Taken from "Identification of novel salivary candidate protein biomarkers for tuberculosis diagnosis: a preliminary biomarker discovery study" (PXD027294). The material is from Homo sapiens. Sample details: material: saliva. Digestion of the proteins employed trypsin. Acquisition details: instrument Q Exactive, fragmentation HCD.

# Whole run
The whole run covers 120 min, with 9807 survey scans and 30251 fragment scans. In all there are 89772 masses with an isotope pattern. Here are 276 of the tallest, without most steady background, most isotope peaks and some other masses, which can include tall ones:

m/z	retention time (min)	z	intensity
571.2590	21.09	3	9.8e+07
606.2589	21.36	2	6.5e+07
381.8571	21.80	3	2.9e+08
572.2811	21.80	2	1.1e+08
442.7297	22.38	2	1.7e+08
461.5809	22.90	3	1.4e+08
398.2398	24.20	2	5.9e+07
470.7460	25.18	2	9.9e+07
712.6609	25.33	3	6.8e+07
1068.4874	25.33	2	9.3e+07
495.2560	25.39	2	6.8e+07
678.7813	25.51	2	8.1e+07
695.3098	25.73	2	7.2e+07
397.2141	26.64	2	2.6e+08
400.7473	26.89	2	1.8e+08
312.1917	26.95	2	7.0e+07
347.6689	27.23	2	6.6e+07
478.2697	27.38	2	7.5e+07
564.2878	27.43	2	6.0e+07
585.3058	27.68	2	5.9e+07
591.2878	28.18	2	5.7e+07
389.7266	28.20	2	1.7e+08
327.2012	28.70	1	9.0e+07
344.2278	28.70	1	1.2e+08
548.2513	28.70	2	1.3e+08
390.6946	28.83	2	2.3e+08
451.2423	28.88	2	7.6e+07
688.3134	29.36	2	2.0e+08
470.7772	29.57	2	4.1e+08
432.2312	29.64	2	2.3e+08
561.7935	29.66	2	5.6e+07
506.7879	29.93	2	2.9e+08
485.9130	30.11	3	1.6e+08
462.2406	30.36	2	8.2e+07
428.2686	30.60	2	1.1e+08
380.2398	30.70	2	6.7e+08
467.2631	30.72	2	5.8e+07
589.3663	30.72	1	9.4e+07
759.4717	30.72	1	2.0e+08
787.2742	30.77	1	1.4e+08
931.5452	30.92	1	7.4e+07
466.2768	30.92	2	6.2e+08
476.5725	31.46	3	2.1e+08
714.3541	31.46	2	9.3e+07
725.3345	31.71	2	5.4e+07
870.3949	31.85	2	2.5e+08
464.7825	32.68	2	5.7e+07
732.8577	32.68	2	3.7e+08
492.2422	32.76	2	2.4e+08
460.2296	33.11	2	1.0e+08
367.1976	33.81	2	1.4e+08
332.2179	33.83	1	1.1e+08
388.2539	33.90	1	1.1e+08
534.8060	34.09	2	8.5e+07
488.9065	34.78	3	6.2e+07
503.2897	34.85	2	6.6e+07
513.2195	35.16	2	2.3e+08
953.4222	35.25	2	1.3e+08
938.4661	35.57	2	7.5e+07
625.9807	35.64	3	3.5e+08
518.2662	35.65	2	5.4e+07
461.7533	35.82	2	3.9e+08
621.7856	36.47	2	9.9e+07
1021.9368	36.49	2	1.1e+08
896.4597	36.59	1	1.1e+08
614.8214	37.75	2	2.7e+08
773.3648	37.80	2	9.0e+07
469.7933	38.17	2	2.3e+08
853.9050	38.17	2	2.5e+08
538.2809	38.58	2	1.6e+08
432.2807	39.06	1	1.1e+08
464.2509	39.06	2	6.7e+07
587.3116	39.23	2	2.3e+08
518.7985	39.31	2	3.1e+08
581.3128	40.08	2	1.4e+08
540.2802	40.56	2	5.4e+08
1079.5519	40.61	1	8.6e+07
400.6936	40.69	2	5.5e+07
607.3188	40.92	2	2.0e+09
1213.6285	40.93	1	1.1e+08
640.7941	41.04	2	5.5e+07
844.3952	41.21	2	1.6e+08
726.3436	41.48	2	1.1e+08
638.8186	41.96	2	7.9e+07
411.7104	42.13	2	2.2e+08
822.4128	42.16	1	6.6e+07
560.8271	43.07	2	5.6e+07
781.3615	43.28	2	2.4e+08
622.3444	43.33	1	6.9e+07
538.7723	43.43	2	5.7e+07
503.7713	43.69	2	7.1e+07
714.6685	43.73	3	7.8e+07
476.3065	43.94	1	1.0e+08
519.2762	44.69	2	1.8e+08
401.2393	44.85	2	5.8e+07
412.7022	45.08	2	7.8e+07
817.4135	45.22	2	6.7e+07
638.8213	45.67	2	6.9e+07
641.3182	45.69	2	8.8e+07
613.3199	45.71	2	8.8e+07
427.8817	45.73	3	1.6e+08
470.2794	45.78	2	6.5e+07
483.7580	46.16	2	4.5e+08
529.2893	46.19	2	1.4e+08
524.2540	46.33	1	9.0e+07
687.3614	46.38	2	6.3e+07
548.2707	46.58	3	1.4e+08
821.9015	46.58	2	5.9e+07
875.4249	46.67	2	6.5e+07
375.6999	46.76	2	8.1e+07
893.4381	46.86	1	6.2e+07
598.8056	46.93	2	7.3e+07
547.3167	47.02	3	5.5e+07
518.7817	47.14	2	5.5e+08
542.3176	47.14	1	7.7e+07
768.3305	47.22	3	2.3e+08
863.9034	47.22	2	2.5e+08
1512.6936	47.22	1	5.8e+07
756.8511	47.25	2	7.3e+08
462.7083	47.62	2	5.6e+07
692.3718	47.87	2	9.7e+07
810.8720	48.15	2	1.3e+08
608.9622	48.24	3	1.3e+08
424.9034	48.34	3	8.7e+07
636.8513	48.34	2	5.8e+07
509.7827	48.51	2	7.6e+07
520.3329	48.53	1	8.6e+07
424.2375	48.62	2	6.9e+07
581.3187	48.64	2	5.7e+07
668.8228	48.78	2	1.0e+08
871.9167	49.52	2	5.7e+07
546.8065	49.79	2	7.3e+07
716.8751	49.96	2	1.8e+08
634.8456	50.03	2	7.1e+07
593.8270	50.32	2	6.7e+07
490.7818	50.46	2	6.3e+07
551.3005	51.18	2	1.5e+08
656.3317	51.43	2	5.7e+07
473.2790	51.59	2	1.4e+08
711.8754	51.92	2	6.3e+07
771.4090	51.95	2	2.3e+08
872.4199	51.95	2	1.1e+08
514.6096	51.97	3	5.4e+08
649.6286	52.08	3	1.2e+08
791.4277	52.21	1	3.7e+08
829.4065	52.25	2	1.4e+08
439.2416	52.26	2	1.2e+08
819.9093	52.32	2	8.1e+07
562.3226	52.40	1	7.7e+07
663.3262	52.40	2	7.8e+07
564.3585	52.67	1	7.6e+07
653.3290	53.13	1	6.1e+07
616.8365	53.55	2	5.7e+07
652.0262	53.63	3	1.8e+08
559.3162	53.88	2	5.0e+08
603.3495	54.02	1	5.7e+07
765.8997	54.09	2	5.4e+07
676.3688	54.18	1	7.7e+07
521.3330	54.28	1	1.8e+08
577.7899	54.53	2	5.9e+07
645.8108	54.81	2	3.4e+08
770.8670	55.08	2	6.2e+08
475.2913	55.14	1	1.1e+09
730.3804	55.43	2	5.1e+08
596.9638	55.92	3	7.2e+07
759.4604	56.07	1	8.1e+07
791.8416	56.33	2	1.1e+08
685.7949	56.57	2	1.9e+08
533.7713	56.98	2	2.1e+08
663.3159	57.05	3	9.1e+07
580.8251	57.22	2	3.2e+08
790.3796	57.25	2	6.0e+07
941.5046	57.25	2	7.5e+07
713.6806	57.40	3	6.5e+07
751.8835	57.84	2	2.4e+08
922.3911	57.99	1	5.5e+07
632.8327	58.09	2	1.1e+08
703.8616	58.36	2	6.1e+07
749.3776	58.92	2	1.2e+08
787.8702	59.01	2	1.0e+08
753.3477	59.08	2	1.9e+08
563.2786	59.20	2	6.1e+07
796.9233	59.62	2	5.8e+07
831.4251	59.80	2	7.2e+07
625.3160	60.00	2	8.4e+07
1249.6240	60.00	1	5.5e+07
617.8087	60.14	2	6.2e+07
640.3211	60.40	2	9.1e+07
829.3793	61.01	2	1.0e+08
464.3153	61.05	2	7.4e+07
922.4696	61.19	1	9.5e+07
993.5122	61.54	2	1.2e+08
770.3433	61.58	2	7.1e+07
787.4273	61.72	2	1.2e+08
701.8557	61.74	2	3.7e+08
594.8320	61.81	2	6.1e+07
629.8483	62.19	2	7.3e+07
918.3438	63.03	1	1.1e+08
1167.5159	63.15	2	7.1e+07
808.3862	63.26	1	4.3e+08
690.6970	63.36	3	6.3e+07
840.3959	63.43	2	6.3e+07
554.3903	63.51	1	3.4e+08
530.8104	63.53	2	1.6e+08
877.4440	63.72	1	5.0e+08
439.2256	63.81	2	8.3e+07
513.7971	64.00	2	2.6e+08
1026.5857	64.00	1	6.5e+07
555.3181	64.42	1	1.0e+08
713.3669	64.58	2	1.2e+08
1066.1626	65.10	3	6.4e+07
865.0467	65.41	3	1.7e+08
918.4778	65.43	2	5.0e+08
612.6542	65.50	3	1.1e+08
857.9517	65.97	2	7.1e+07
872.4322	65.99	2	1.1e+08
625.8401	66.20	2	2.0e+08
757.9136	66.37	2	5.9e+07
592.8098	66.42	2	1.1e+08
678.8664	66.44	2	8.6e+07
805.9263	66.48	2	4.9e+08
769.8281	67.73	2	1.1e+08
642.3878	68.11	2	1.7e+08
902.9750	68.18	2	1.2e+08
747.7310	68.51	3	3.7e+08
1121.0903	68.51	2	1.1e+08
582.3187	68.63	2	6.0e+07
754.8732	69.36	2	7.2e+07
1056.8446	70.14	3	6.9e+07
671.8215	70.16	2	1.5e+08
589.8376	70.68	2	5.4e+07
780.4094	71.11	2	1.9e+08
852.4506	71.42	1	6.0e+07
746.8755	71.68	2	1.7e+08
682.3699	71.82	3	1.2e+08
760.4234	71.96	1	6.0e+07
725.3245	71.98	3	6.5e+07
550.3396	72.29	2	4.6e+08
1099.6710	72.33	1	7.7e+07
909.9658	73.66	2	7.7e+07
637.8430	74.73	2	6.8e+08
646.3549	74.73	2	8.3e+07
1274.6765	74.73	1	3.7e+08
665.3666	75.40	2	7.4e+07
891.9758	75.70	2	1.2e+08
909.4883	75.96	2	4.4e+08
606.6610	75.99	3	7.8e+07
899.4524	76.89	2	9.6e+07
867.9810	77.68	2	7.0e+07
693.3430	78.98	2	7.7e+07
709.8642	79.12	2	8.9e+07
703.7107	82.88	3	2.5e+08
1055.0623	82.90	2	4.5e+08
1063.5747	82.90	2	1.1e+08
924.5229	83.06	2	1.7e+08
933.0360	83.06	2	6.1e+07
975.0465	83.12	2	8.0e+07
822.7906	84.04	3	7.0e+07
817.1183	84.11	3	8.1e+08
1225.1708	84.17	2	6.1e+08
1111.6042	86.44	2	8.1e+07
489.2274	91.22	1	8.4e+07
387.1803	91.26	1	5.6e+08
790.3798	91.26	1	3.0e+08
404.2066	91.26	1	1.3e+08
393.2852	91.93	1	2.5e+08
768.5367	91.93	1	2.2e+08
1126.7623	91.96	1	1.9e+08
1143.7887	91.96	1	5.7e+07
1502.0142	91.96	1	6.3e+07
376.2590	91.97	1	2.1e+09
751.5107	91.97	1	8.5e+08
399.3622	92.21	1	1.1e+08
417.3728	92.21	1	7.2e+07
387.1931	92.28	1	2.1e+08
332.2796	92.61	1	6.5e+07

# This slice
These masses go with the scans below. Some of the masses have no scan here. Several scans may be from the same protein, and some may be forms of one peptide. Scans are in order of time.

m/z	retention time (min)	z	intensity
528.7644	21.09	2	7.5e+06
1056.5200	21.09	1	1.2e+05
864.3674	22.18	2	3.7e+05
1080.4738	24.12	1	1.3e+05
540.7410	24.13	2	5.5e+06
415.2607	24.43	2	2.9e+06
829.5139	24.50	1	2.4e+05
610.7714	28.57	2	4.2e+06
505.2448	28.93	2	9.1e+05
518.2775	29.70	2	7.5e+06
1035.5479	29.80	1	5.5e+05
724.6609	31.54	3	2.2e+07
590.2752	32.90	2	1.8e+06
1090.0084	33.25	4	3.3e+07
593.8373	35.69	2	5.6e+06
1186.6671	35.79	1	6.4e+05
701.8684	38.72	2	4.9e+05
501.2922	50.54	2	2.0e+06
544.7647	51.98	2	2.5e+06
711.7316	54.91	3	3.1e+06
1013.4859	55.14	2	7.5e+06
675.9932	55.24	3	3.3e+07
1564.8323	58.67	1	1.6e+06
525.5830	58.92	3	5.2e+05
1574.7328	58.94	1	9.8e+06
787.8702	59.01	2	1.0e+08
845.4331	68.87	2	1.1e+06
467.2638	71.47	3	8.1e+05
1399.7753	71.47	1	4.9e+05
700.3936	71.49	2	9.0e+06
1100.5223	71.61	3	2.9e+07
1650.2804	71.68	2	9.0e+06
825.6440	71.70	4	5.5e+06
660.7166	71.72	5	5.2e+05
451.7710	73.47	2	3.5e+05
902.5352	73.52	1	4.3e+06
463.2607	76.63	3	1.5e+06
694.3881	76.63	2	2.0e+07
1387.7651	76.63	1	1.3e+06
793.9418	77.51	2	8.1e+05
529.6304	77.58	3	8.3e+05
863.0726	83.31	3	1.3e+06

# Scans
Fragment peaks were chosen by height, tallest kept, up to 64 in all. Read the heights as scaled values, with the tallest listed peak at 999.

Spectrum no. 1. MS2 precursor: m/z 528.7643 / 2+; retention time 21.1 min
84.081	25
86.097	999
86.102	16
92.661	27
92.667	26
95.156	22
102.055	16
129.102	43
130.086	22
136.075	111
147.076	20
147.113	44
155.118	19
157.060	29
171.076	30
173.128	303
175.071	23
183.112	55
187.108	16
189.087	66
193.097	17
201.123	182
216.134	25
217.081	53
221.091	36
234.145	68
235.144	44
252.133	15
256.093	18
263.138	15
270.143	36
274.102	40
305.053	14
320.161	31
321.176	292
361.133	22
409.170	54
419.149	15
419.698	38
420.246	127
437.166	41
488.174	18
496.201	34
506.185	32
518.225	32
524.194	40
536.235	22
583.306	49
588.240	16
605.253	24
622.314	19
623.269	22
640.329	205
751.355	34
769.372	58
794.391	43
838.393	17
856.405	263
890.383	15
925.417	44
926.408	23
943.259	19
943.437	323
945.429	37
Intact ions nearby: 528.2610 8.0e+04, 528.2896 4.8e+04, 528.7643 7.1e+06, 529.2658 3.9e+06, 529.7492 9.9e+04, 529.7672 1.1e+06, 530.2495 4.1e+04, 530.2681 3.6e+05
Fragment annotation:
* 147.11 = y1
* 234.15 = y2
* 321.18 = y3
* 420.25 = y4
* 583.31 = y5
* 640.33 = y6
* 769.37 = y7
* 856.41 = y8
* 943.44 = y9
* 201.12 = b2
* 129.10 = y1-H2O
* 130.09 = y1-NH3
* 216.13 = y2-H2O
* 622.31 = y6-H2O
* 751.36 = y7-H2O
* 838.39 = y8-H2O
* 419.70 = y8-H2O^2
* 925.42 = y9-H2O
* 926.41 = y9-NH3
* 183.11 = b2-H2O
* 270.14 = b3-H2O
* 173.13 = a2
* 147.08 = internal-SS-CO
* 157.06 = internal-SS-H2O
* 175.07 = internal-SS
* 187.11 = internal-VS
* 189.09 = internal-SE-CO
* 193.10 = internal-GY-CO
* 217.08 = internal-SE
* 221.09 = internal-GY
* 235.14 = internal-YV-CO
* 256.09 = internal-SEG-H2O
* 263.14 = internal-YV
* 274.10 = internal-SEG
* 320.16 = internal-GYV
* 361.13 = internal-SSEG
* 437.17 = internal-SEGY
* 84.08 = imm K-NH3
* 86.10 = imm L/I
* 102.06 = imm E
* 136.08 = imm Y
Interpretation: ISSEGYVSSK
Chance of being right: 0.99
Source protein: Polymeric immunoglobulin receptor (PIGR, P01833)

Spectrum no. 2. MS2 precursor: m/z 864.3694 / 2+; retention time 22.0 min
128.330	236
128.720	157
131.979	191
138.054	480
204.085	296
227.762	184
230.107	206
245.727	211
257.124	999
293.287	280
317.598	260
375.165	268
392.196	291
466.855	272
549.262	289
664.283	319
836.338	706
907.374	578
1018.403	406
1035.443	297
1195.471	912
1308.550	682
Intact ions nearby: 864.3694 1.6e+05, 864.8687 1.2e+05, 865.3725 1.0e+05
Fragment annotation:
* 549.26 = y5
* 664.28 = y6
* 836.34 = y8
* 907.37 = y9
* 1035.44 = y10
* 1195.47 = y11
* 1308.55 = y12
* 257.12 = b3
* 1018.40 = y10-NH3
Interpretation: AGQYLC(cam)QAGDDSNSNK
Chance of being right: 0.99
Source protein: Polymeric immunoglobulin receptor (PIGR, P01833)

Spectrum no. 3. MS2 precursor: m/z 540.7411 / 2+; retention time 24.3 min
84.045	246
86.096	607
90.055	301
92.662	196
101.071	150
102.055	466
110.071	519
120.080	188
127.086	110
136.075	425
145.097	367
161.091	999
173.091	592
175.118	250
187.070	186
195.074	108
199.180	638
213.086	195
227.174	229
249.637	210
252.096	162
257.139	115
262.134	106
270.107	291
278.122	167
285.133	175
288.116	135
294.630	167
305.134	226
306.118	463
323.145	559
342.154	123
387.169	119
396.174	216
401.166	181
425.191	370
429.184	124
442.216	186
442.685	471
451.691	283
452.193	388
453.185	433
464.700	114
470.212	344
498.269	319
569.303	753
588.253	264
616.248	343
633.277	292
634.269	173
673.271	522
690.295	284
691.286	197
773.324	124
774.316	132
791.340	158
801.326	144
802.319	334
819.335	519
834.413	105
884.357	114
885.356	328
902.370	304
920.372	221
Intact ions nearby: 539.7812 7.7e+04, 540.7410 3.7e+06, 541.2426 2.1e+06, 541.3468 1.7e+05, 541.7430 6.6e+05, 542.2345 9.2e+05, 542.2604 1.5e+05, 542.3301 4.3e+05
Fragment annotation:
* 90.06 = y1
* 161.09 = y2
* 262.13 = y3
* 323.15 = b3
* 470.21 = b4
* 633.28 = b5
* 690.30 = b6
* 819.34 = b7
* 920.37 = b8
* 305.13 = b3-H2O
* 306.12 = b3-NH3
* 453.19 = b4-NH3
* 616.25 = b5-NH3
* 673.27 = b6-NH3
* 801.33 = b7-H2O
* 802.32 = b7-NH3
* 401.17 = b7-H2O^2
* 902.37 = b8-H2O
* 451.69 = b8-H2O^2
* 101.07 = a1
* 442.22 = a4
* 791.34 = a7
* 145.10 = internal-TA-CO
* 173.09 = internal-TA
* 187.07 = internal-GE
* 257.14 = internal-HF-CO
* 270.11 = internal-GET-H2O
* 285.13 = internal-HF
* 288.12 = internal-GET
* 342.15 = internal-GHF
* 84.05 = imm E-H2O
* 102.06 = imm E
* 110.07 = imm H
* 120.08 = imm F
* 136.08 = imm Y
Interpretation: QGHFYGETAA
Chance of being right: 0.99
Source protein: Polymeric immunoglobulin receptor (PIGR, P01833)

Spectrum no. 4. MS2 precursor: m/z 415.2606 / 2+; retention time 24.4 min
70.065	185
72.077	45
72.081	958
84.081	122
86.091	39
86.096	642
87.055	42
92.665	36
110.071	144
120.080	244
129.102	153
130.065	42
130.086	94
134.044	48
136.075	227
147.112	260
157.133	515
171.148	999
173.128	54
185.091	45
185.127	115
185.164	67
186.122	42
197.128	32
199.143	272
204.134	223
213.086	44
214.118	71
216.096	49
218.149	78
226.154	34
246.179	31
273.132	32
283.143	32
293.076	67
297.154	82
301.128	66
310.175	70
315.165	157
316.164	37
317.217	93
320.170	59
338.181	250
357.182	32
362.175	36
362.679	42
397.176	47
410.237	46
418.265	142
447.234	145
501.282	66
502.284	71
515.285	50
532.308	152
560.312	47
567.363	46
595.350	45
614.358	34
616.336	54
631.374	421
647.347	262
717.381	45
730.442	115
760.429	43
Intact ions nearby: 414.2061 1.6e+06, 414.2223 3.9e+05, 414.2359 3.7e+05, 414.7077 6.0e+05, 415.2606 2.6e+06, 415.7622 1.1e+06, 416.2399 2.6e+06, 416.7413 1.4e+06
Fragment annotation:
* 147.11 = y1
* 204.13 = y2
* 317.22 = y3
* 418.27 = y4
* 532.31 = y5
* 631.37 = y6
* 730.44 = y7
* 199.14 = b2
* 129.10 = y1-H2O
* 130.09 = y1-NH3
* 186.12 = y2-H2O
* 515.29 = y5-NH3
* 171.15 = a2
* 214.12 = internal-VN
* 216.10 = internal-NT
* 297.15 = internal-VNT-H2O
* 315.17 = internal-VNT
* 72.08 = imm V
* 84.08 = imm K-NH3
* 86.10 = imm L/I
* 87.06 = imm N
Interpretation: VVVNTLGK
Chance of being right: 0.99
Source protein: Polymeric immunoglobulin receptor (PIGR, P01833)

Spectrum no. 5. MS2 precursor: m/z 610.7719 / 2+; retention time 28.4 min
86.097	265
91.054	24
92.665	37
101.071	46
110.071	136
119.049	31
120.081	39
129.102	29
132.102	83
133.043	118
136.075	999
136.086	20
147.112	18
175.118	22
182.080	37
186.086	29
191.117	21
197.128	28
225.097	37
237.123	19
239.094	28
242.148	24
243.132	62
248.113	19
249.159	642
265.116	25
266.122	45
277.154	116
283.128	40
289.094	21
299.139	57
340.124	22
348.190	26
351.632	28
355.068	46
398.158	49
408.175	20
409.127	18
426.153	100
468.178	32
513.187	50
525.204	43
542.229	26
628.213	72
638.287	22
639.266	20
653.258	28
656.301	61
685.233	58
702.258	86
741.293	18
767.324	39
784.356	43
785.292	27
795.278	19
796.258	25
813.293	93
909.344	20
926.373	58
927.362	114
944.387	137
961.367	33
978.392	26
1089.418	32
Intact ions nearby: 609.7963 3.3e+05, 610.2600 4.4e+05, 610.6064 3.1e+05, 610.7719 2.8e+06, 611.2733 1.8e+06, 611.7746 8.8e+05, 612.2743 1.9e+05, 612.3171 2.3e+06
Fragment annotation:
* 132.10 = y1
* 656.30 = y6
* 784.36 = y8
* 944.39 = y9
* 277.15 = b2
* 242.15 = y2-H2O
* 243.13 = y2-NH3
* 638.29 = y6-H2O
* 639.27 = y6-NH3
* 767.32 = y8-NH3
* 926.37 = y9-H2O
* 927.36 = y9-NH3
* 249.16 = a2
* 186.09 = internal-GQ
* 225.10 = internal-HS
* 266.12 = internal-GAH
* 289.09 = internal-C(cam)GA
* 340.12 = internal-HSD
* 426.15 = internal-C(cam)GAH
* 86.10 = imm L/I
* 101.07 = imm Q
* 110.07 = imm H
* 133.04 = imm C(cam)
* 136.08 = imm Y
Interpretation: YLC(cam)GAHSDGQL
Chance of being right: 0.99
Source protein: Polymeric immunoglobulin receptor (PIGR, P01833)

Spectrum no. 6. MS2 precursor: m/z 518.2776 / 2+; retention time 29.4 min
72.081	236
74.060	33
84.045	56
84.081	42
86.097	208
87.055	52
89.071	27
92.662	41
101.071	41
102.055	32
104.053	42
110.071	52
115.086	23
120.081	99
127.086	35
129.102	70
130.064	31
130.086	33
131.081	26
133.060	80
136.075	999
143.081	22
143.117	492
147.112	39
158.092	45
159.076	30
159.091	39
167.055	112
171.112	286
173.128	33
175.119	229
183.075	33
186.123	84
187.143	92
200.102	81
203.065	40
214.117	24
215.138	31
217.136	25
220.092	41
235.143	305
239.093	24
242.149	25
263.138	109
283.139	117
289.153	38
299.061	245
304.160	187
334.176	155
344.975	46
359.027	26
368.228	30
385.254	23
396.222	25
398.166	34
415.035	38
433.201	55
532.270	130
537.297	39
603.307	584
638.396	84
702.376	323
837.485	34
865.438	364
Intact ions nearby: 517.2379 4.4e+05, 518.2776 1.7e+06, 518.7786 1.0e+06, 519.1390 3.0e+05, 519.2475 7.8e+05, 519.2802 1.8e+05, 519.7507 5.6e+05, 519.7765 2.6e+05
Fragment annotation:
* 175.12 = y1
* 304.16 = y2
* 433.20 = y3
* 532.27 = y4
* 603.31 = y5
* 702.38 = y6
* 865.44 = y7
* 171.11 = b2
* 334.18 = b3
* 158.09 = y1-NH3
* 143.12 = a2
* 235.14 = internal-VY-CO
* 263.14 = internal-VY
* 72.08 = imm V
* 84.05 = imm E-H2O
* 102.06 = imm E
* 136.08 = imm Y
Interpretation: AVYVAVEER
Chance of being right: 0.99
Source protein: Polymeric immunoglobulin receptor (PIGR, P01833)

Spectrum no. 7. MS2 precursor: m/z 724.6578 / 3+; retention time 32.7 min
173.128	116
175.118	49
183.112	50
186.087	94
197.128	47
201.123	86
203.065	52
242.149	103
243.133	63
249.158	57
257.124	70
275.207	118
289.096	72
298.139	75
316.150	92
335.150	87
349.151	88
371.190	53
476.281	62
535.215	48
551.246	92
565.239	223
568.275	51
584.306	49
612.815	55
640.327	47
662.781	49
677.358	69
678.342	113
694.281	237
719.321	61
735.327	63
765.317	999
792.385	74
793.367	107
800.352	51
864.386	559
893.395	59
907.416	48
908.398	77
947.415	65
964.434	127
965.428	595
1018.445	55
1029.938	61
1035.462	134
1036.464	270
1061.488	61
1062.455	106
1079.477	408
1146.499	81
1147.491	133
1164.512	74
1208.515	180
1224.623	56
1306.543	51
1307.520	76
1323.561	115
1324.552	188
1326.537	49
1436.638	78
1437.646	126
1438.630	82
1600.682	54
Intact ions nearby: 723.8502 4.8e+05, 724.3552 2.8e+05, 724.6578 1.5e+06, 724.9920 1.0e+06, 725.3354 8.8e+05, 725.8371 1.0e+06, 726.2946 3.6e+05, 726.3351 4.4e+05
Fragment annotation:
* 275.21 = y2
* 476.28 = y4
* 678.34 = y6
* 793.37 = y7
* 908.40 = y8
* 965.43 = y9
* 1036.46 = y10
* 1164.51 = y11
* 1324.55 = y12
* 662.78 = y12^2
* 1437.65 = y13
* 719.32 = y13^2
* 1600.68 = y14
* 893.40 = y16^2
* 1029.94 = y19^2
* 201.12 = b2
* 316.15 = b3
* 735.33 = b7
* 947.42 = y9-H2O
* 1018.45 = y10-H2O
* 1146.50 = y11-H2O
* 1147.49 = y11-NH3
* 1306.54 = y12-H2O
* 1307.52 = y12-NH3
* 183.11 = b2-H2O
* 298.14 = b3-H2O
* 173.13 = a2
* 257.12 = internal-AGQ
* 349.15 = internal-GQY
Interpretation: LSDAGQYLC(cam)QAGDDSN(deam)SNKK
Chance of being right: 0.75
Not ruled out: LSDAGQYLC(cam)Q(deam)AGDDSNSNKK, 0.10; LSDAGQYLC(cam)QAGDDSNSN(deam)KK, 0.05
The peaks do not settle the modification site.
Source protein: Polymeric immunoglobulin receptor (PIGR, P01833)

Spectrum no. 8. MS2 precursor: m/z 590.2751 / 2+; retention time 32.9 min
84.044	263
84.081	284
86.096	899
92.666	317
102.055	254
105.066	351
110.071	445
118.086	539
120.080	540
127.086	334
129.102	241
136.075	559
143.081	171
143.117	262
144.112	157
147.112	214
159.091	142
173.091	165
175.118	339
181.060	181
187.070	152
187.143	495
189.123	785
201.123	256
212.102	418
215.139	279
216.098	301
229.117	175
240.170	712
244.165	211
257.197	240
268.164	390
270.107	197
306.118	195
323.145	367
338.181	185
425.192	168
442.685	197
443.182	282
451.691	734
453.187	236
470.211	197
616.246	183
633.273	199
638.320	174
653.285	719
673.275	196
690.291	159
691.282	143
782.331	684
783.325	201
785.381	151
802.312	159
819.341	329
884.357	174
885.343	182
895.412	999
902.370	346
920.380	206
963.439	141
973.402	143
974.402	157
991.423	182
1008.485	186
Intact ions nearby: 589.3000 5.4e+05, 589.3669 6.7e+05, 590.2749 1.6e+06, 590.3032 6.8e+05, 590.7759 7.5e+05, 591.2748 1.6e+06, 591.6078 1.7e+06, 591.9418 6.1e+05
Compared with scan 3, this peptide measures about 99.07 Da heavier. The peaks in common include that scan's b3, b4, b5, b6, b7 and b8. Shifted by that mass: scan 3's y1 to 189.12 (y2 here).
Fragment annotation:
* 118.09 = y1
* 189.12 = y2
* 323.15 = b3
* 470.21 = b4
* 633.27 = b5
* 690.29 = b6
* 819.34 = b7
* 920.38 = b8
* 991.42 = b9
* 306.12 = b3-NH3
* 453.19 = b4-NH3
* 616.25 = b5-NH3
* 673.28 = b6-NH3
* 802.31 = b7-NH3
* 902.37 = b8-H2O
* 451.69 = b8-H2O^2
* 973.40 = b9-H2O
* 974.40 = b9-NH3
* 84.04 = imm E-H2O
* 102.06 = imm E
* 110.07 = imm H
* 120.08 = imm F
* 136.08 = imm Y
Interpretation: QGHFYGETAAV
Chance of being right: 0.99
Source protein: Polymeric immunoglobulin receptor (PIGR, P01833)

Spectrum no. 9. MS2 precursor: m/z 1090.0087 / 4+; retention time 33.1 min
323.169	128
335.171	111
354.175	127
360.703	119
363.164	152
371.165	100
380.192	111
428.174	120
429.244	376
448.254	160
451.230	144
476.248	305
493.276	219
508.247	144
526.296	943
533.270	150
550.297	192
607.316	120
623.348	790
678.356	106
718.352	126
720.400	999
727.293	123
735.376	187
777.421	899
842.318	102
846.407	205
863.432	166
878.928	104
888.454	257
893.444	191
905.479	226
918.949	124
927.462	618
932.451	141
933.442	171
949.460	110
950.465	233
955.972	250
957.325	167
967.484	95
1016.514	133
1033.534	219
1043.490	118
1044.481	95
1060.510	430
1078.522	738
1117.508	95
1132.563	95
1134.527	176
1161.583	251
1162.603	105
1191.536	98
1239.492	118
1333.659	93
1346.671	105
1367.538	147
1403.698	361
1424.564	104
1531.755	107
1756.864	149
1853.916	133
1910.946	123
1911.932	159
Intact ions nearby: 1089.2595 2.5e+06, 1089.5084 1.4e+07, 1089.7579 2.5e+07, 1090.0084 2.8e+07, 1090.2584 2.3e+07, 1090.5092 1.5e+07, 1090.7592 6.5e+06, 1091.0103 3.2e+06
Fragment annotation: no ion series assigned
Interpretation: no reliable match

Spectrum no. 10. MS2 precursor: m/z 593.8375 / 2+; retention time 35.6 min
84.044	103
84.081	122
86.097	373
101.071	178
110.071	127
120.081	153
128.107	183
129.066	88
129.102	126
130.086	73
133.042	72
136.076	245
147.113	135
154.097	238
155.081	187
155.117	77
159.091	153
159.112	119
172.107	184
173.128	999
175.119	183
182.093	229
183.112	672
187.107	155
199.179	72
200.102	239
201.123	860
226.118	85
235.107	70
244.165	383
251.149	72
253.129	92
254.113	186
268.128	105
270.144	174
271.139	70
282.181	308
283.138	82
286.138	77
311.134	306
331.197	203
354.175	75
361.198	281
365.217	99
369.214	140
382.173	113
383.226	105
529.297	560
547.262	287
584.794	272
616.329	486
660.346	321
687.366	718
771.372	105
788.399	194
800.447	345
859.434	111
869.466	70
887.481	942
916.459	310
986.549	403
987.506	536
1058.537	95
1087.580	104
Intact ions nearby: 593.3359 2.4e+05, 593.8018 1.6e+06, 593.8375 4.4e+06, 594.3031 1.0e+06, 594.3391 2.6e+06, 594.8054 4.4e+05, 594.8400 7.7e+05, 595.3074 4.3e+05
Fragment annotation:
* 147.11 = y1
* 244.17 = y2
* 800.45 = y7
* 887.48 = y8
* 986.55 = y9
* 201.12 = b2
* 129.10 = y1-H2O
* 130.09 = y1-NH3
* 869.47 = y8-H2O
* 183.11 = b2-H2O
* 282.18 = b3-H2O
* 369.21 = b4-H2O
* 173.13 = a2
* 84.04 = imm Q-NH3
* 84.08 = imm K-NH3
* 86.10 = imm L/I
* 101.07 = imm Q
Interpretation: LSVSVTQLDPK
Chance of being right: 0.99
Source protein: Actin-binding protein WASF1 (WASF1, Q92558)

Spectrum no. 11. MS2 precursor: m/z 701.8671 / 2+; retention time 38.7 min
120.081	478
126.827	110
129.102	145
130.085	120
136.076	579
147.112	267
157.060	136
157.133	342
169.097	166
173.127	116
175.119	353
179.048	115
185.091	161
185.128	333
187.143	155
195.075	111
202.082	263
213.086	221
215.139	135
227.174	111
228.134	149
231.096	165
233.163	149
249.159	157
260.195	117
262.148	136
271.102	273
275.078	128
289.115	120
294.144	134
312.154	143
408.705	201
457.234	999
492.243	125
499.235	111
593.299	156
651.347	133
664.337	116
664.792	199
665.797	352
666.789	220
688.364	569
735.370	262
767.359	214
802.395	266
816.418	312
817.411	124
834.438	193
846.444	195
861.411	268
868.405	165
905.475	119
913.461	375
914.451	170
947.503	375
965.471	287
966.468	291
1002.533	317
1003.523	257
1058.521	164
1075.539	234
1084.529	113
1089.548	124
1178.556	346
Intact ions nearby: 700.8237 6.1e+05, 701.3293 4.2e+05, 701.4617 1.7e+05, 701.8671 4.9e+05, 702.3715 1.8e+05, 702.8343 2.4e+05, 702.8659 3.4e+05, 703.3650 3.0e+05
Fragment annotation:
* 175.12 = y1
* 262.15 = y2
* 593.30 = y5
* 664.34 = y6
* 735.37 = y7
* 834.44 = y8
* 905.48 = y9
* 1002.53 = y10
* 1089.55 = y11
* 185.13 = b2
* 816.42 = y8-H2O
* 817.41 = y8-NH3
* 157.13 = a2
* 136.08 = imm Y
Interpretation: AIESPAVAAPAYSR
Chance of being right: 0.99
Source protein: Heat shock protein beta-1 (HSPB1, P04792)

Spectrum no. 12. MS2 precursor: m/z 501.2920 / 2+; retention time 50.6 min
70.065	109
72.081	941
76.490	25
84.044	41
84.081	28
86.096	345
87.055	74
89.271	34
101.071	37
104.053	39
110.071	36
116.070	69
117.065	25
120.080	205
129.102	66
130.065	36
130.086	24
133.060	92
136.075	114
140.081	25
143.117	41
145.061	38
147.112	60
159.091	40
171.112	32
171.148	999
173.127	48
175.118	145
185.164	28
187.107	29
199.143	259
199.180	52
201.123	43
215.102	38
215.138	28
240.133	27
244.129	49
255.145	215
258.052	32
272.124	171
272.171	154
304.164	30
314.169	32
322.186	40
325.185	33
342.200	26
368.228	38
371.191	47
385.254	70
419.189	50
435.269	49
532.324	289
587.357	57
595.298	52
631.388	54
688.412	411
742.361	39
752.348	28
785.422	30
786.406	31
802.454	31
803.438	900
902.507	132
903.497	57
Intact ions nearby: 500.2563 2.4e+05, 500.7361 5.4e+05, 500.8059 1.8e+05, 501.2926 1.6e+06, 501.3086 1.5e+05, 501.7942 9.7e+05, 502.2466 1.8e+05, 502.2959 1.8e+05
Fragment annotation:
* 175.12 = y1
* 272.17 = y2
* 385.25 = y3
* 532.32 = y4
* 631.39 = y5
* 688.41 = y6
* 803.44 = y7
* 902.51 = y8
* 199.14 = b2
* 314.17 = b3
* 371.19 = b4
* 255.15 = y2-NH3
* 368.23 = y3-NH3
* 785.42 = y7-H2O
* 786.41 = y7-NH3
* 171.15 = a2
* 187.11 = internal-VD-CO
* 215.10 = internal-VD
* 272.12 = internal-VDG
* 304.16 = internal-GVF
* 419.19 = internal-DGVF
* 70.07 = imm P
* 72.08 = imm V
* 86.10 = imm L/I
* 120.08 = imm F
Interpretation: VVDGVFLPR
Chance of being right: 0.99
Source protein: Cocaine esterase (CES2, O00748)

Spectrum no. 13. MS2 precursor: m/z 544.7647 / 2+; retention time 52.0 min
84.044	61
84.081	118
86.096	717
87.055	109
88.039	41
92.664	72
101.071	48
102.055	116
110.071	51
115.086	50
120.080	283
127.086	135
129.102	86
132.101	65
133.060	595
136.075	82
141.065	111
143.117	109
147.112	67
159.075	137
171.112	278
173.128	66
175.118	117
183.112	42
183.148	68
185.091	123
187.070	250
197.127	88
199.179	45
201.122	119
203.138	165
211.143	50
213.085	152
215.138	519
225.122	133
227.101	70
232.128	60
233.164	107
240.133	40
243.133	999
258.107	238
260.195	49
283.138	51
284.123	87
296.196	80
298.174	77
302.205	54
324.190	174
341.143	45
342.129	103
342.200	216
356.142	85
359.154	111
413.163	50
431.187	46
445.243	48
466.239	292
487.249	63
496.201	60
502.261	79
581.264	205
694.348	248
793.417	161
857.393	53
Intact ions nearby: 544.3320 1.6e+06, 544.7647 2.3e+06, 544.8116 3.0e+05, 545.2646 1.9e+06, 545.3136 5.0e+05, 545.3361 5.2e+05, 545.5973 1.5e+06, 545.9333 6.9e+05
Fragment annotation:
* 133.06 = y1
* 232.13 = y2
* 185.09 = b2
* 298.17 = b3
* 445.24 = b4
* 502.26 = b5
* 857.39 = b8
* 284.12 = internal-GPE
* 356.14 = internal-PEE
* 413.16 = internal-GPEE
* 431.19 = internal-FGPE
* 84.04 = imm E-H2O
* 86.10 = imm L/I
* 87.06 = imm N
* 102.06 = imm E
* 120.08 = imm F
Interpretation: SPIFGPEEVN
Chance of being right: 0.80
Not ruled out: other, 0.20
Source protein: Polymeric immunoglobulin receptor (PIGR, P01833), if the peptide is right

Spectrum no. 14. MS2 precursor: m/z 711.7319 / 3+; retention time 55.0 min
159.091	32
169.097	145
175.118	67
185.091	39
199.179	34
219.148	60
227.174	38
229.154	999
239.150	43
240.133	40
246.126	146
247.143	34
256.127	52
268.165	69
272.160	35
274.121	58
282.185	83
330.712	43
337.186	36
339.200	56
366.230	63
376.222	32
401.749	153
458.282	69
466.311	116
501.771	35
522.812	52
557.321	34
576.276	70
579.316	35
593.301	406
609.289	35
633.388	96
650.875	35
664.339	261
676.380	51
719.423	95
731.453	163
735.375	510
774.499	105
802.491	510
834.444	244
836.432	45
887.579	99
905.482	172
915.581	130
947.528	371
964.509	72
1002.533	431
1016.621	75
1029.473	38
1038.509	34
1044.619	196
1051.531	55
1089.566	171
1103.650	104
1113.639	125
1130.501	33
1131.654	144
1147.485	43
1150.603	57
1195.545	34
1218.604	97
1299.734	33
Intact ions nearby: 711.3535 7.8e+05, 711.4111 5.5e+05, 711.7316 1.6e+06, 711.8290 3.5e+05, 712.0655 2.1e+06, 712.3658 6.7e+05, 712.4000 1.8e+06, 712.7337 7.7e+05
Compared with scan 11, the neutral mass is about 730.45 Da heavier. The peaks in common include that scan's y1, y5, y6, y7, y8, y9, y10 and y11. Shifted by that mass: scan 11's b2 to 915.58 (b9 here).
Fragment annotation:
* 175.12 = y1
* 593.30 = y5
* 664.34 = y6
* 735.38 = y7
* 834.44 = y8
* 905.48 = y9
* 1002.53 = y10
* 501.77 = y10^2
* 1089.57 = y11
* 1218.60 = y12
* 466.31 = b4
* 282.19 = b5^2
* 330.71 = b6^2
* 731.45 = b7
* 366.23 = b7^2
* 802.49 = b8
* 401.75 = b8^2
* 915.58 = b9
* 1044.62 = b10
* 522.81 = b10^2
* 1131.65 = b11
* 1299.73 = b13
* 576.28 = y5-NH3
* 239.15 = b2-NH3
* 1113.64 = b11-H2O
* 557.32 = b11-H2O^2
* 774.50 = a8
* 887.58 = a9
* 1016.62 = a10
* 1103.65 = a11
* 169.10 = internal-PA
* 185.09 = internal-SP
* 240.13 = internal-PAA
* 256.13 = internal-SPA
* 268.17 = internal-PAV
* 337.19 = internal-PPAA
* 339.20 = internal-PAVA
* 579.32 = internal-PPAAIE
Interpretation: VRPLPPAAIESPAVAAPAYSR
Chance of being right: 0.99
Source protein: Heat shock protein beta-1 (HSPB1, P04792)

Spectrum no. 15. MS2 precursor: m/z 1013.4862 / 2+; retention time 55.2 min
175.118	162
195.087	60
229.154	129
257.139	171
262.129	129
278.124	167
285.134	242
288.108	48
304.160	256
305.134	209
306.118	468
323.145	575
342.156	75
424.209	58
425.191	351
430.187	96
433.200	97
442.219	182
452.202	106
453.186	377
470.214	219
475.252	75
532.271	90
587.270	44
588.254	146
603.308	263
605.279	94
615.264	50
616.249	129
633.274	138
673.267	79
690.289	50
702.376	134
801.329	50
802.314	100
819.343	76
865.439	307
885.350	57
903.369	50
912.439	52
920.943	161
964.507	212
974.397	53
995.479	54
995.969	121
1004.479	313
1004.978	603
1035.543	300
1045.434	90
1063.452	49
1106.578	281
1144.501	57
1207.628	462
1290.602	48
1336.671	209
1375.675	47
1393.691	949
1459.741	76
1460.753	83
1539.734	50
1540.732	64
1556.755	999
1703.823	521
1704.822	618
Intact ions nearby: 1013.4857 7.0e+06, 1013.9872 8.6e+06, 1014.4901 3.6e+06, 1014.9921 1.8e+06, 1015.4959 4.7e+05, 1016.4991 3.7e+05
Against scan 8, this peptide measures about 846.42 Da heavier. Recurring here: scan 8's b3, b4, b5 and b7. Shifted by that mass: that scan's y1 to 964.51 (y8 here), y2 to 1035.54 (y9 here).
Fragment annotation:
* 175.12 = y1
* 304.16 = y2
* 433.20 = y3
* 532.27 = y4
* 603.31 = y5
* 702.38 = y6
* 865.44 = y7
* 964.51 = y8
* 1035.54 = y9
* 1106.58 = y10
* 1207.63 = y11
* 1336.67 = y12
* 1393.69 = y13
* 1556.76 = y14
* 1703.82 = y15
* 920.94 = y16^2
* 323.15 = b3
* 470.21 = b4
* 633.27 = b5
* 819.34 = b7
* 1375.68 = y13-H2O
* 1539.73 = y14-NH3
* 912.44 = y16-NH3^2
* 305.13 = b3-H2O
* 306.12 = b3-NH3
* 452.20 = b4-H2O
* 453.19 = b4-NH3
* 615.26 = b5-H2O
* 616.25 = b5-NH3
* 673.27 = b6-NH3
* 801.33 = b7-H2O
* 802.31 = b7-NH3
* 903.37 = b8-NH3
* 974.40 = b9-NH3
* 1045.43 = b10-NH3
* 1144.50 = b11-NH3
* 442.22 = a4
* 605.28 = a5
* 1004.48 = p-H2O^2
* 1004.98 = p-NH3^2
* 195.09 = internal-GH
* 257.14 = internal-HF-CO
* 285.13 = internal-HF
* 342.16 = internal-GHF
* 1540.73 = y14-NH3+i
* 1704.82 = y15+i
Interpretation: QGHFYGETAAVYVAVEER
Chance of being right: 0.99
Source protein: Polymeric immunoglobulin receptor (PIGR, P01833)

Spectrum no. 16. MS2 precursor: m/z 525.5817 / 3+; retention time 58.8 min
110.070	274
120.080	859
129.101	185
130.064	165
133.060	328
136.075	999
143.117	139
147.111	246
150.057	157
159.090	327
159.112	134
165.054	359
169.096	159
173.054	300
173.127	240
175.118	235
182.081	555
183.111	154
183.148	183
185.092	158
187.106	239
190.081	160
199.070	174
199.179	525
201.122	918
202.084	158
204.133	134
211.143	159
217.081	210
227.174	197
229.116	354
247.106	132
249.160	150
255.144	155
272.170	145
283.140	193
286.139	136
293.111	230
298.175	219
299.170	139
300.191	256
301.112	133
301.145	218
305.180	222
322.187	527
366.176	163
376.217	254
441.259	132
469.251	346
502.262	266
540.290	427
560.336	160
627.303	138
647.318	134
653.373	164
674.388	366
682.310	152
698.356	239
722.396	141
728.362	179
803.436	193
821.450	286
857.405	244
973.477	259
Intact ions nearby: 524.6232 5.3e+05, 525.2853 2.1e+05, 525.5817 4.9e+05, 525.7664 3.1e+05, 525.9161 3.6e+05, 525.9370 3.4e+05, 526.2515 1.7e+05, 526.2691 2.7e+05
Fragment annotation:
* 133.06 = y1
* 190.08 = y2
* 185.09 = b2
* 298.18 = b3
* 502.26 = b5
* 728.36 = b7
* 857.41 = b8
* 173.05 = y2-NH3
* 301.11 = y3-H2O
* 120.08 = imm F
Interpretation: SPIFGPEEVNSVEGN
Chance of being right: 0.99
Source protein: Polymeric immunoglobulin receptor (PIGR, P01833)

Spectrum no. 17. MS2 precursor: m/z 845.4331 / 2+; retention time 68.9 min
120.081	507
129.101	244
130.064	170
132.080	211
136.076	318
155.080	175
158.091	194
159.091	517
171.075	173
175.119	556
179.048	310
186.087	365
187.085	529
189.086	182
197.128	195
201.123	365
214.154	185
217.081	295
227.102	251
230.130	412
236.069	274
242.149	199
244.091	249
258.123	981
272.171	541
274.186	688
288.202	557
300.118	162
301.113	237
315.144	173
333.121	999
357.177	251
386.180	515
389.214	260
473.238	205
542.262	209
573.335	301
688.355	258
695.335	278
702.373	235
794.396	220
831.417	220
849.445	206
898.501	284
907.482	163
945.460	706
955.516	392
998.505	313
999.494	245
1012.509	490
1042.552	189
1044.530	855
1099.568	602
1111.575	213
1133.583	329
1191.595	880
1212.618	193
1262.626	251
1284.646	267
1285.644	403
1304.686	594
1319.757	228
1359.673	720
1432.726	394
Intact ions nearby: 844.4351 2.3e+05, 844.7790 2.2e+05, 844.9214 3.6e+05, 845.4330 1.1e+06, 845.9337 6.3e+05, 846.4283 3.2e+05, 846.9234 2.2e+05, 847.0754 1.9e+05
Fragment annotation:
* 175.12 = y1
* 272.17 = y2
* 573.34 = y5
* 702.37 = y6
* 831.42 = y7
* 945.46 = y8
* 473.24 = y8^2
* 1044.53 = y9
* 1191.60 = y10
* 1304.69 = y11
* 1432.73 = y12
* 258.12 = b2
* 386.18 = b3
* 158.09 = y1-NH3
* 230.13 = a2
* 389.21 = internal-QLF
* 120.08 = imm F
* 159.09 = imm W
Interpretation: AWQLFVNEESTIPR
Chance of being right: 0.99
Source protein: Polymeric immunoglobulin receptor (PIGR, P01833)

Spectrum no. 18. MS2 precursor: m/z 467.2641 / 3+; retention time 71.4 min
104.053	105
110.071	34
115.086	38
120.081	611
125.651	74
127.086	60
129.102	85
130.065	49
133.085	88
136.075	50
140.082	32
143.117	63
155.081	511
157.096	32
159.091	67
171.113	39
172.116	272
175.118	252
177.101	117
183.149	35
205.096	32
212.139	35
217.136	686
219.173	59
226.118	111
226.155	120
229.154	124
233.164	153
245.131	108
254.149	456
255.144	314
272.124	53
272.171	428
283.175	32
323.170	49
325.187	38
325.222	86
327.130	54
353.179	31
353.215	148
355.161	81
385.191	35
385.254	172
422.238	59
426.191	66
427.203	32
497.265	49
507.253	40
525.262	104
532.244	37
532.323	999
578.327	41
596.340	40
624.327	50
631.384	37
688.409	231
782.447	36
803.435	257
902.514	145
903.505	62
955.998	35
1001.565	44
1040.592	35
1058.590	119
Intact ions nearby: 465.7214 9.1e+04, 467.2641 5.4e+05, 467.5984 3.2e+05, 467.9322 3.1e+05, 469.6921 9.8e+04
Compared with scan 12, the neutral mass is about 398.20 Da heavier. The peaks in common include scan 12's y1, y2, y3, y4, y5, y6, y7 and y8.
Fragment annotation:
* 175.12 = y1
* 272.17 = y2
* 385.25 = y3
* 532.32 = y4
* 631.38 = y5
* 688.41 = y6
* 803.44 = y7
* 902.51 = y8
* 1001.57 = y9
* 1058.59 = y10
* 578.33 = y11^2
* 245.13 = b2
* 255.14 = y2-NH3
* 1040.59 = y10-H2O
* 217.14 = a2
* 127.09 = internal-PG-CO
* 129.10 = internal-GV-CO
* 155.08 = internal-PG
* 157.10 = internal-GV
* 254.15 = internal-PGV
* 272.12 = internal-VDG
* 353.22 = internal-PGVV
* 525.26 = internal-PGVVDG
* 104.05 = imm M
* 120.08 = imm F
Interpretation: MIPGVVDGVFLPR
Chance of being right: 0.99
Source protein: Cocaine esterase (CES2, O00748)

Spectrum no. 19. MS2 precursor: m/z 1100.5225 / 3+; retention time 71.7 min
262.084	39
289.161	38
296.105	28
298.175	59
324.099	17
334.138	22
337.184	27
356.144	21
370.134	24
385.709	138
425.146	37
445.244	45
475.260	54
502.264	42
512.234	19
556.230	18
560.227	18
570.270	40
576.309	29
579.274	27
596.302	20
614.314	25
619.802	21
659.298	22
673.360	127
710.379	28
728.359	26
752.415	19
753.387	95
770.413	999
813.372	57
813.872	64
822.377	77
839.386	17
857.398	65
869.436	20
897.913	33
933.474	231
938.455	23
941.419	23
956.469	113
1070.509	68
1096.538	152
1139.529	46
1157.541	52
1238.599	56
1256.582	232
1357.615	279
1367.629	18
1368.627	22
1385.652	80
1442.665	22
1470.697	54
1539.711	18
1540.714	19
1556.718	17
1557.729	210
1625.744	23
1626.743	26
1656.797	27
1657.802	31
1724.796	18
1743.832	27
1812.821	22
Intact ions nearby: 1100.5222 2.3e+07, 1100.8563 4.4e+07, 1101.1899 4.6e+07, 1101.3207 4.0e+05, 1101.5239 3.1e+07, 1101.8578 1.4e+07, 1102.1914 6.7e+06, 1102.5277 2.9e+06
Against scan 16, the neutral mass is about 1724.82 Da heavier. Recurring here: that scan's b3, b5, b7 and b8.
Fragment annotation:
* 289.16 = y2
* 475.26 = y4
* 576.31 = y5
* 673.36 = y6
* 337.18 = y6^2
* 770.41 = y7
* 385.71 = y7^2
* 933.47 = y8
* 1096.54 = y9
* 1357.62 = y11
* 1470.70 = y12
* 1557.73 = y13
* 1656.80 = y14
* 1743.83 = y15
* 298.18 = b3
* 445.24 = b4
* 502.26 = b5
* 728.36 = b7
* 857.40 = b8
* 956.47 = b9
* 1070.51 = b10
* 1157.54 = b11
* 1385.65 = b13
* 1442.67 = b14
* 1556.72 = b15
* 753.39 = y7-NH3
* 1540.71 = y13-NH3
* 839.39 = b8-H2O
* 938.46 = b9-H2O
* 1139.53 = b11-H2O
* 1238.60 = b12-H2O
* 1368.63 = b13-NH3
* 1625.74 = b16-H2O
* 1724.80 = b17-H2O
* 1812.82 = b18-NH3
* 262.08 = internal-TC(cam)
* 296.11 = internal-C(cam)Y-CO
* 324.10 = internal-C(cam)Y
* 356.14 = internal-PEE
* 425.15 = internal-TC(cam)Y
* 596.30 = internal-PPTSVN
* 1626.74 = b16-H2O+i
* 1657.80 = y14+i
Interpretation: SPIFGPEEVNSVEGNSVSITC(cam)YYPPTSVNR
Chance of being right: 0.99
Source protein: Polymeric immunoglobulin receptor (PIGR, P01833)

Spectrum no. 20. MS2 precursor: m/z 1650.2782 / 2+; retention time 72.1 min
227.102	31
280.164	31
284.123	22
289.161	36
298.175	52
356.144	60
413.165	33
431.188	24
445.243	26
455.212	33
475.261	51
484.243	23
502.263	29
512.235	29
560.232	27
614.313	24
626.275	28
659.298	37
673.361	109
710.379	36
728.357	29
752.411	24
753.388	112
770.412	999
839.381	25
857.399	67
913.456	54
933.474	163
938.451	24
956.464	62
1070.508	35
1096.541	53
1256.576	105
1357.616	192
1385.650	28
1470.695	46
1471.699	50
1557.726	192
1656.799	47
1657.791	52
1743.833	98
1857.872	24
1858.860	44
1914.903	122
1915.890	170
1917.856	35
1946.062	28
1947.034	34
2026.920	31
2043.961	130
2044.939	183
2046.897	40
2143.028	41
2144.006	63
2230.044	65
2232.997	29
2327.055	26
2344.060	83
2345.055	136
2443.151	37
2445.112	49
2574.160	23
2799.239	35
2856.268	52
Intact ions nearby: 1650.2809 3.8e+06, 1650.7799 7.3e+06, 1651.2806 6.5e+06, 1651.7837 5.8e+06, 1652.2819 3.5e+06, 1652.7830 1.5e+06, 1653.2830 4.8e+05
The same neutral mass as scan 19, at another charge and at about the same time. The peaks in common include that scan's y7, y8, y9, y11, y12, y13, y14 and y15.
Fragment annotation:
* 289.16 = y2
* 475.26 = y4
* 673.36 = y6
* 770.41 = y7
* 933.47 = y8
* 1096.54 = y9
* 1256.58 = y10
* 1357.62 = y11
* 1470.70 = y12
* 1557.73 = y13
* 1656.80 = y14
* 1743.83 = y15
* 1857.87 = y16
* 1914.90 = y17
* 2230.04 = y20
* 2344.06 = y21
* 2443.15 = y22
* 298.18 = b3
* 445.24 = b4
* 502.26 = b5
* 728.36 = b7
* 857.40 = b8
* 956.46 = b9
* 1070.51 = b10
* 1385.65 = b13
* 2043.96 = b20
* 752.41 = y7-H2O
* 753.39 = y7-NH3
* 2327.06 = y21-NH3
* 280.16 = b3-H2O
* 839.38 = b8-H2O
* 938.45 = b9-H2O
* 227.10 = internal-PE
* 284.12 = internal-GPE
* 356.14 = internal-PEE
* 413.17 = internal-GPEE
* 431.19 = internal-FGPE
* 455.21 = internal-PEEV
* 1471.70 = y12+i
* 1657.79 = y14+i
* 1858.86 = y16+i
* 2345.06 = y21+i
Interpretation: SPIFGPEEVNSVEGNSVSITC(cam)YYPPTSVNR
Chance of being right: 0.99
Source protein: Polymeric immunoglobulin receptor (PIGR, P01833)

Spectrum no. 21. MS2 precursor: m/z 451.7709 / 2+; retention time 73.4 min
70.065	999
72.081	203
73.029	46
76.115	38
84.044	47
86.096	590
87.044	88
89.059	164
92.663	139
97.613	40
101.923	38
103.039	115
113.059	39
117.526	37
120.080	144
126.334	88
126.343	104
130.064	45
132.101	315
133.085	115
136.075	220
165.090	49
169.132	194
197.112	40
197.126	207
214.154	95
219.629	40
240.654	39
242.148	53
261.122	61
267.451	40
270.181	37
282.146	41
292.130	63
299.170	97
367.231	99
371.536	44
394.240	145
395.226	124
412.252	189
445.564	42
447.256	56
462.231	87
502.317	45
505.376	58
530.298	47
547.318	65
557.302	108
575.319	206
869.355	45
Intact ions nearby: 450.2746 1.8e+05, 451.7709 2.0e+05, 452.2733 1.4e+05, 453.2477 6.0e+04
Fragment annotation:
* 132.10 = y1
* 242.15 = b2
* 299.17 = b3
* 412.25 = b4
* 575.32 = b5
* 282.15 = b3-NH3
* 394.24 = b4-H2O
* 395.23 = b4-NH3
* 557.30 = b5-H2O
* 214.15 = a2
* 547.32 = a5
* 169.13 = internal-PV-CO
* 197.13 = internal-PV
* 261.12 = internal-YP
* 447.26 = internal-IGLY
* 70.07 = imm P
* 72.08 = imm V
* 84.04 = imm Q-NH3
* 86.10 = imm L/I
* 136.08 = imm Y
Interpretation: QIGLYPVL
Chance of being right: 0.95
Source protein: Polymeric immunoglobulin receptor (PIGR, P01833)

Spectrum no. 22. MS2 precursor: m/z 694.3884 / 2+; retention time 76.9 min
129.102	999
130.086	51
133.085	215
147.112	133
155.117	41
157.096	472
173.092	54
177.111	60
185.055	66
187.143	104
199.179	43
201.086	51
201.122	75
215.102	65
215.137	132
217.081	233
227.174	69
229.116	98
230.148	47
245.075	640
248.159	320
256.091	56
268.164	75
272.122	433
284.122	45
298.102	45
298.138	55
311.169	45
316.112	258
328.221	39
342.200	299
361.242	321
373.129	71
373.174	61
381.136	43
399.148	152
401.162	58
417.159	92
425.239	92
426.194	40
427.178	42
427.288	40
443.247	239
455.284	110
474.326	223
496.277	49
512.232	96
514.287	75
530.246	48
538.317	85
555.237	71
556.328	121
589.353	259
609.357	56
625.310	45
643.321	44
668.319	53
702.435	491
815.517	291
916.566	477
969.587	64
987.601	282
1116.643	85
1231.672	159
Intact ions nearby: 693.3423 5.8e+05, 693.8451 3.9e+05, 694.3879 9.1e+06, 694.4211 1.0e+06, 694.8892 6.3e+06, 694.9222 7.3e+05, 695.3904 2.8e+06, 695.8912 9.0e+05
Fragment annotation:
* 147.11 = y1
* 248.16 = y2
* 361.24 = y3
* 474.33 = y4
* 589.35 = y5
* 702.44 = y6
* 815.52 = y7
* 916.57 = y8
* 987.60 = y9
* 1116.64 = y10
* 1231.67 = y11
* 157.10 = b2
* 272.12 = b3
* 401.16 = b4
* 130.09 = y1-NH3
* 230.15 = y2-H2O
* 969.59 = y9-H2O
* 555.24 = b6-H2O
* 668.32 = b7-H2O
* 129.10 = a2
* 173.09 = internal-AT
* 187.14 = internal-TI-CO
* 199.18 = internal-II-CO
* 201.09 = internal-EA
* 201.12 = internal-ID-CO
* 215.10 = internal-VD
* 215.14 = internal-TI
* 217.08 = internal-DE-CO
* 227.17 = internal-II
* 229.12 = internal-ID
* 245.08 = internal-DE
* 298.10 = internal-DEA-H2O
* 316.11 = internal-DEA
* 328.22 = internal-TII
* 342.20 = internal-IID
* 417.16 = internal-DEAT
* 443.25 = internal-TIID
* 455.28 = internal-IIDI
Interpretation: GVDEATIIDILTK
Chance of being right: 0.99
Source protein: Annexin A1 (ANXA1, P04083)

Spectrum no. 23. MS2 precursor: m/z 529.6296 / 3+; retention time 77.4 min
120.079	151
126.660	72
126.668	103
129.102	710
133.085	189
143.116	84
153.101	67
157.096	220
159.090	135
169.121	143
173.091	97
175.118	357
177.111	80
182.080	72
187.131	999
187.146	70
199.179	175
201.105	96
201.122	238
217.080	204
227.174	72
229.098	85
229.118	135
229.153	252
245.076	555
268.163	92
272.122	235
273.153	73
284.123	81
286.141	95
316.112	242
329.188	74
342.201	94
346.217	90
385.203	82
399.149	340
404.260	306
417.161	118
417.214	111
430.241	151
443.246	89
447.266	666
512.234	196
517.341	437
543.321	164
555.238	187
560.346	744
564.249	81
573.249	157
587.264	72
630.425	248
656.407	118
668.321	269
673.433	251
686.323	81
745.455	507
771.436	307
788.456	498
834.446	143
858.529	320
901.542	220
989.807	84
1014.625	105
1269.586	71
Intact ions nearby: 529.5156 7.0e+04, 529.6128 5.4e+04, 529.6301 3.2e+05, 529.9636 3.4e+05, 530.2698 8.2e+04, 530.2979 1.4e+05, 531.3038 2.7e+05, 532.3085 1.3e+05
Compared with scan 22, the neutral mass is about 199.10 Da heavier. Shared peaks include that scan's b2 and b3. Shifted by that mass: scan 22's y1 to 346.22 (y2 here), y2 to 447.27 (y3 here), y3 to 560.35 (y4 here), y4 to 673.43 (y5 here), y5 to 788.46 (y6 here).
Fragment annotation:
* 175.12 = y1
* 346.22 = y2
* 447.27 = y3
* 560.35 = y4
* 673.43 = y5
* 788.46 = y6
* 901.54 = y7
* 1014.63 = y8
* 157.10 = b2
* 272.12 = b3
* 573.25 = b6
* 686.32 = b7
* 329.19 = y2-NH3
* 430.24 = y3-NH3
* 543.32 = y4-NH3
* 656.41 = y5-NH3
* 771.44 = y6-NH3
* 555.24 = b6-H2O
* 668.32 = b7-H2O
* 129.10 = a2
* 173.09 = internal-AT
* 199.18 = internal-II-CO
* 201.12 = internal-ID-CO
* 217.08 = internal-DE-CO
* 227.17 = internal-II
* 229.12 = internal-ID
* 245.08 = internal-DE
* 273.15 = internal-TK(carb)
* 316.11 = internal-DEA
* 342.20 = internal-IID
* 417.16 = internal-DEAT
* 443.25 = internal-TIID
Interpretation: GVDEATIIDILTK(carb)R
Chance of being right: 0.90
Source protein: Annexin A1 (ANXA1, P04083)

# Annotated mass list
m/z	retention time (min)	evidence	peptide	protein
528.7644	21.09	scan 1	ISSEGYVSSK	PIGR
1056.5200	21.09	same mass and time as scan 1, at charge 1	ISSEGYVSSK	PIGR
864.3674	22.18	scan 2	AGQYLC(cam)QAGDDSNSNK	PIGR
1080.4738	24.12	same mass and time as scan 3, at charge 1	QGHFYGETAA	PIGR
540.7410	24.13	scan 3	QGHFYGETAA	PIGR
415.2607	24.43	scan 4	VVVNTLGK	PIGR
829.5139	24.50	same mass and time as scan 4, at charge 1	VVVNTLGK	PIGR
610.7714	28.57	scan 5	YLC(cam)GAHSDGQL	PIGR
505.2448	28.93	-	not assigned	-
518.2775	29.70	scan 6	AVYVAVEER	PIGR
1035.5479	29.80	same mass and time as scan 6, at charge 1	AVYVAVEER	PIGR
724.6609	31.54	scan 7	LSDAGQYLC(cam)QAGDDSN(deam)SNKK (site uncertain)	PIGR
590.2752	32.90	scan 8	QGHFYGETAAV	PIGR
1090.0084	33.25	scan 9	not assigned	-
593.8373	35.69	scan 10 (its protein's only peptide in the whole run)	LSVSVTQLDPK	WASF1 (rests on one peptide)
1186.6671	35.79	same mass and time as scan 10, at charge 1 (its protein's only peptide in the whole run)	LSVSVTQLDPK	WASF1 (rests on one peptide)
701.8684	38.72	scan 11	AIESPAVAAPAYSR	HSPB1
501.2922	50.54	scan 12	VVDGVFLPR	CES2
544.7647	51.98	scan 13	SPIFGPEEVN (uncertain)	PIGR, if the peptide is right
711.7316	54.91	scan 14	VRPLPPAAIESPAVAAPAYSR	HSPB1
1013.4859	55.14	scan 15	QGHFYGETAAVYVAVEER	PIGR
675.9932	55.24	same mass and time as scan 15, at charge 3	QGHFYGETAAVYVAVEER	PIGR
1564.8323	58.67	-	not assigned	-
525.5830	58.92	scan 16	SPIFGPEEVNSVEGN	PIGR
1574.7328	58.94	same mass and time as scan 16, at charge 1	SPIFGPEEVNSVEGN	PIGR
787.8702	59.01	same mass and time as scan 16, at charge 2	SPIFGPEEVNSVEGN	PIGR
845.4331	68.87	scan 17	AWQLFVNEESTIPR	PIGR
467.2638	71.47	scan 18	MIPGVVDGVFLPR	CES2
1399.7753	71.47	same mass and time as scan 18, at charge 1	MIPGVVDGVFLPR	CES2
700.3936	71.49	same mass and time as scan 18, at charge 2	MIPGVVDGVFLPR	CES2
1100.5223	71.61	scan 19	SPIFGPEEVNSVEGNSVSITC(cam)YYPPTSVNR	PIGR
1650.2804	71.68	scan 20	SPIFGPEEVNSVEGNSVSITC(cam)YYPPTSVNR	PIGR
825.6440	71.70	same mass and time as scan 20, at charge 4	SPIFGPEEVNSVEGNSVSITC(cam)YYPPTSVNR	PIGR
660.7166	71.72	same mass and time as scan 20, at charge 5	SPIFGPEEVNSVEGNSVSITC(cam)YYPPTSVNR	PIGR
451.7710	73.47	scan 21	QIGLYPVL	PIGR
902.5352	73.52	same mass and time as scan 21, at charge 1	QIGLYPVL	PIGR
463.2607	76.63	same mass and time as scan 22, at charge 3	GVDEATIIDILTK	ANXA1
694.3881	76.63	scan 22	GVDEATIIDILTK	ANXA1
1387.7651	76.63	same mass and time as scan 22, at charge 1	GVDEATIIDILTK	ANXA1
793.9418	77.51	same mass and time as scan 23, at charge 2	GVDEATIIDILTK(carb)R	ANXA1
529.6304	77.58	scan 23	GVDEATIIDILTK(carb)R	ANXA1
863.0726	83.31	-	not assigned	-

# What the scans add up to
- Scans 1, 2, 3, 4, 5, 6, 7, 8, 15, 16, 17, 19, 20 and 21: 13 peptides of Polymeric immunoglobulin receptor (PIGR, P01833). These scans cover residues 20-49, 68-77, 168-175, 212-231, 281-288, 323-333, 341-354 and 548-565 of its 764 residues. Scan 13 may belong here too.
- Scans 11 and 14: 2 peptides of Heat shock protein beta-1 (HSPB1, P04792). These scans cover residues 55-75 of its 205 residues.
- Scans 12 and 18: 2 peptides of Cocaine esterase (CES2, O00748). These scans cover residues 309-321 of its 559 residues.
- Scans 22 and 23: 2 peptides of Annexin A1 (ANXA1, P04083). These scans cover residues 59-72 of its 346 residues.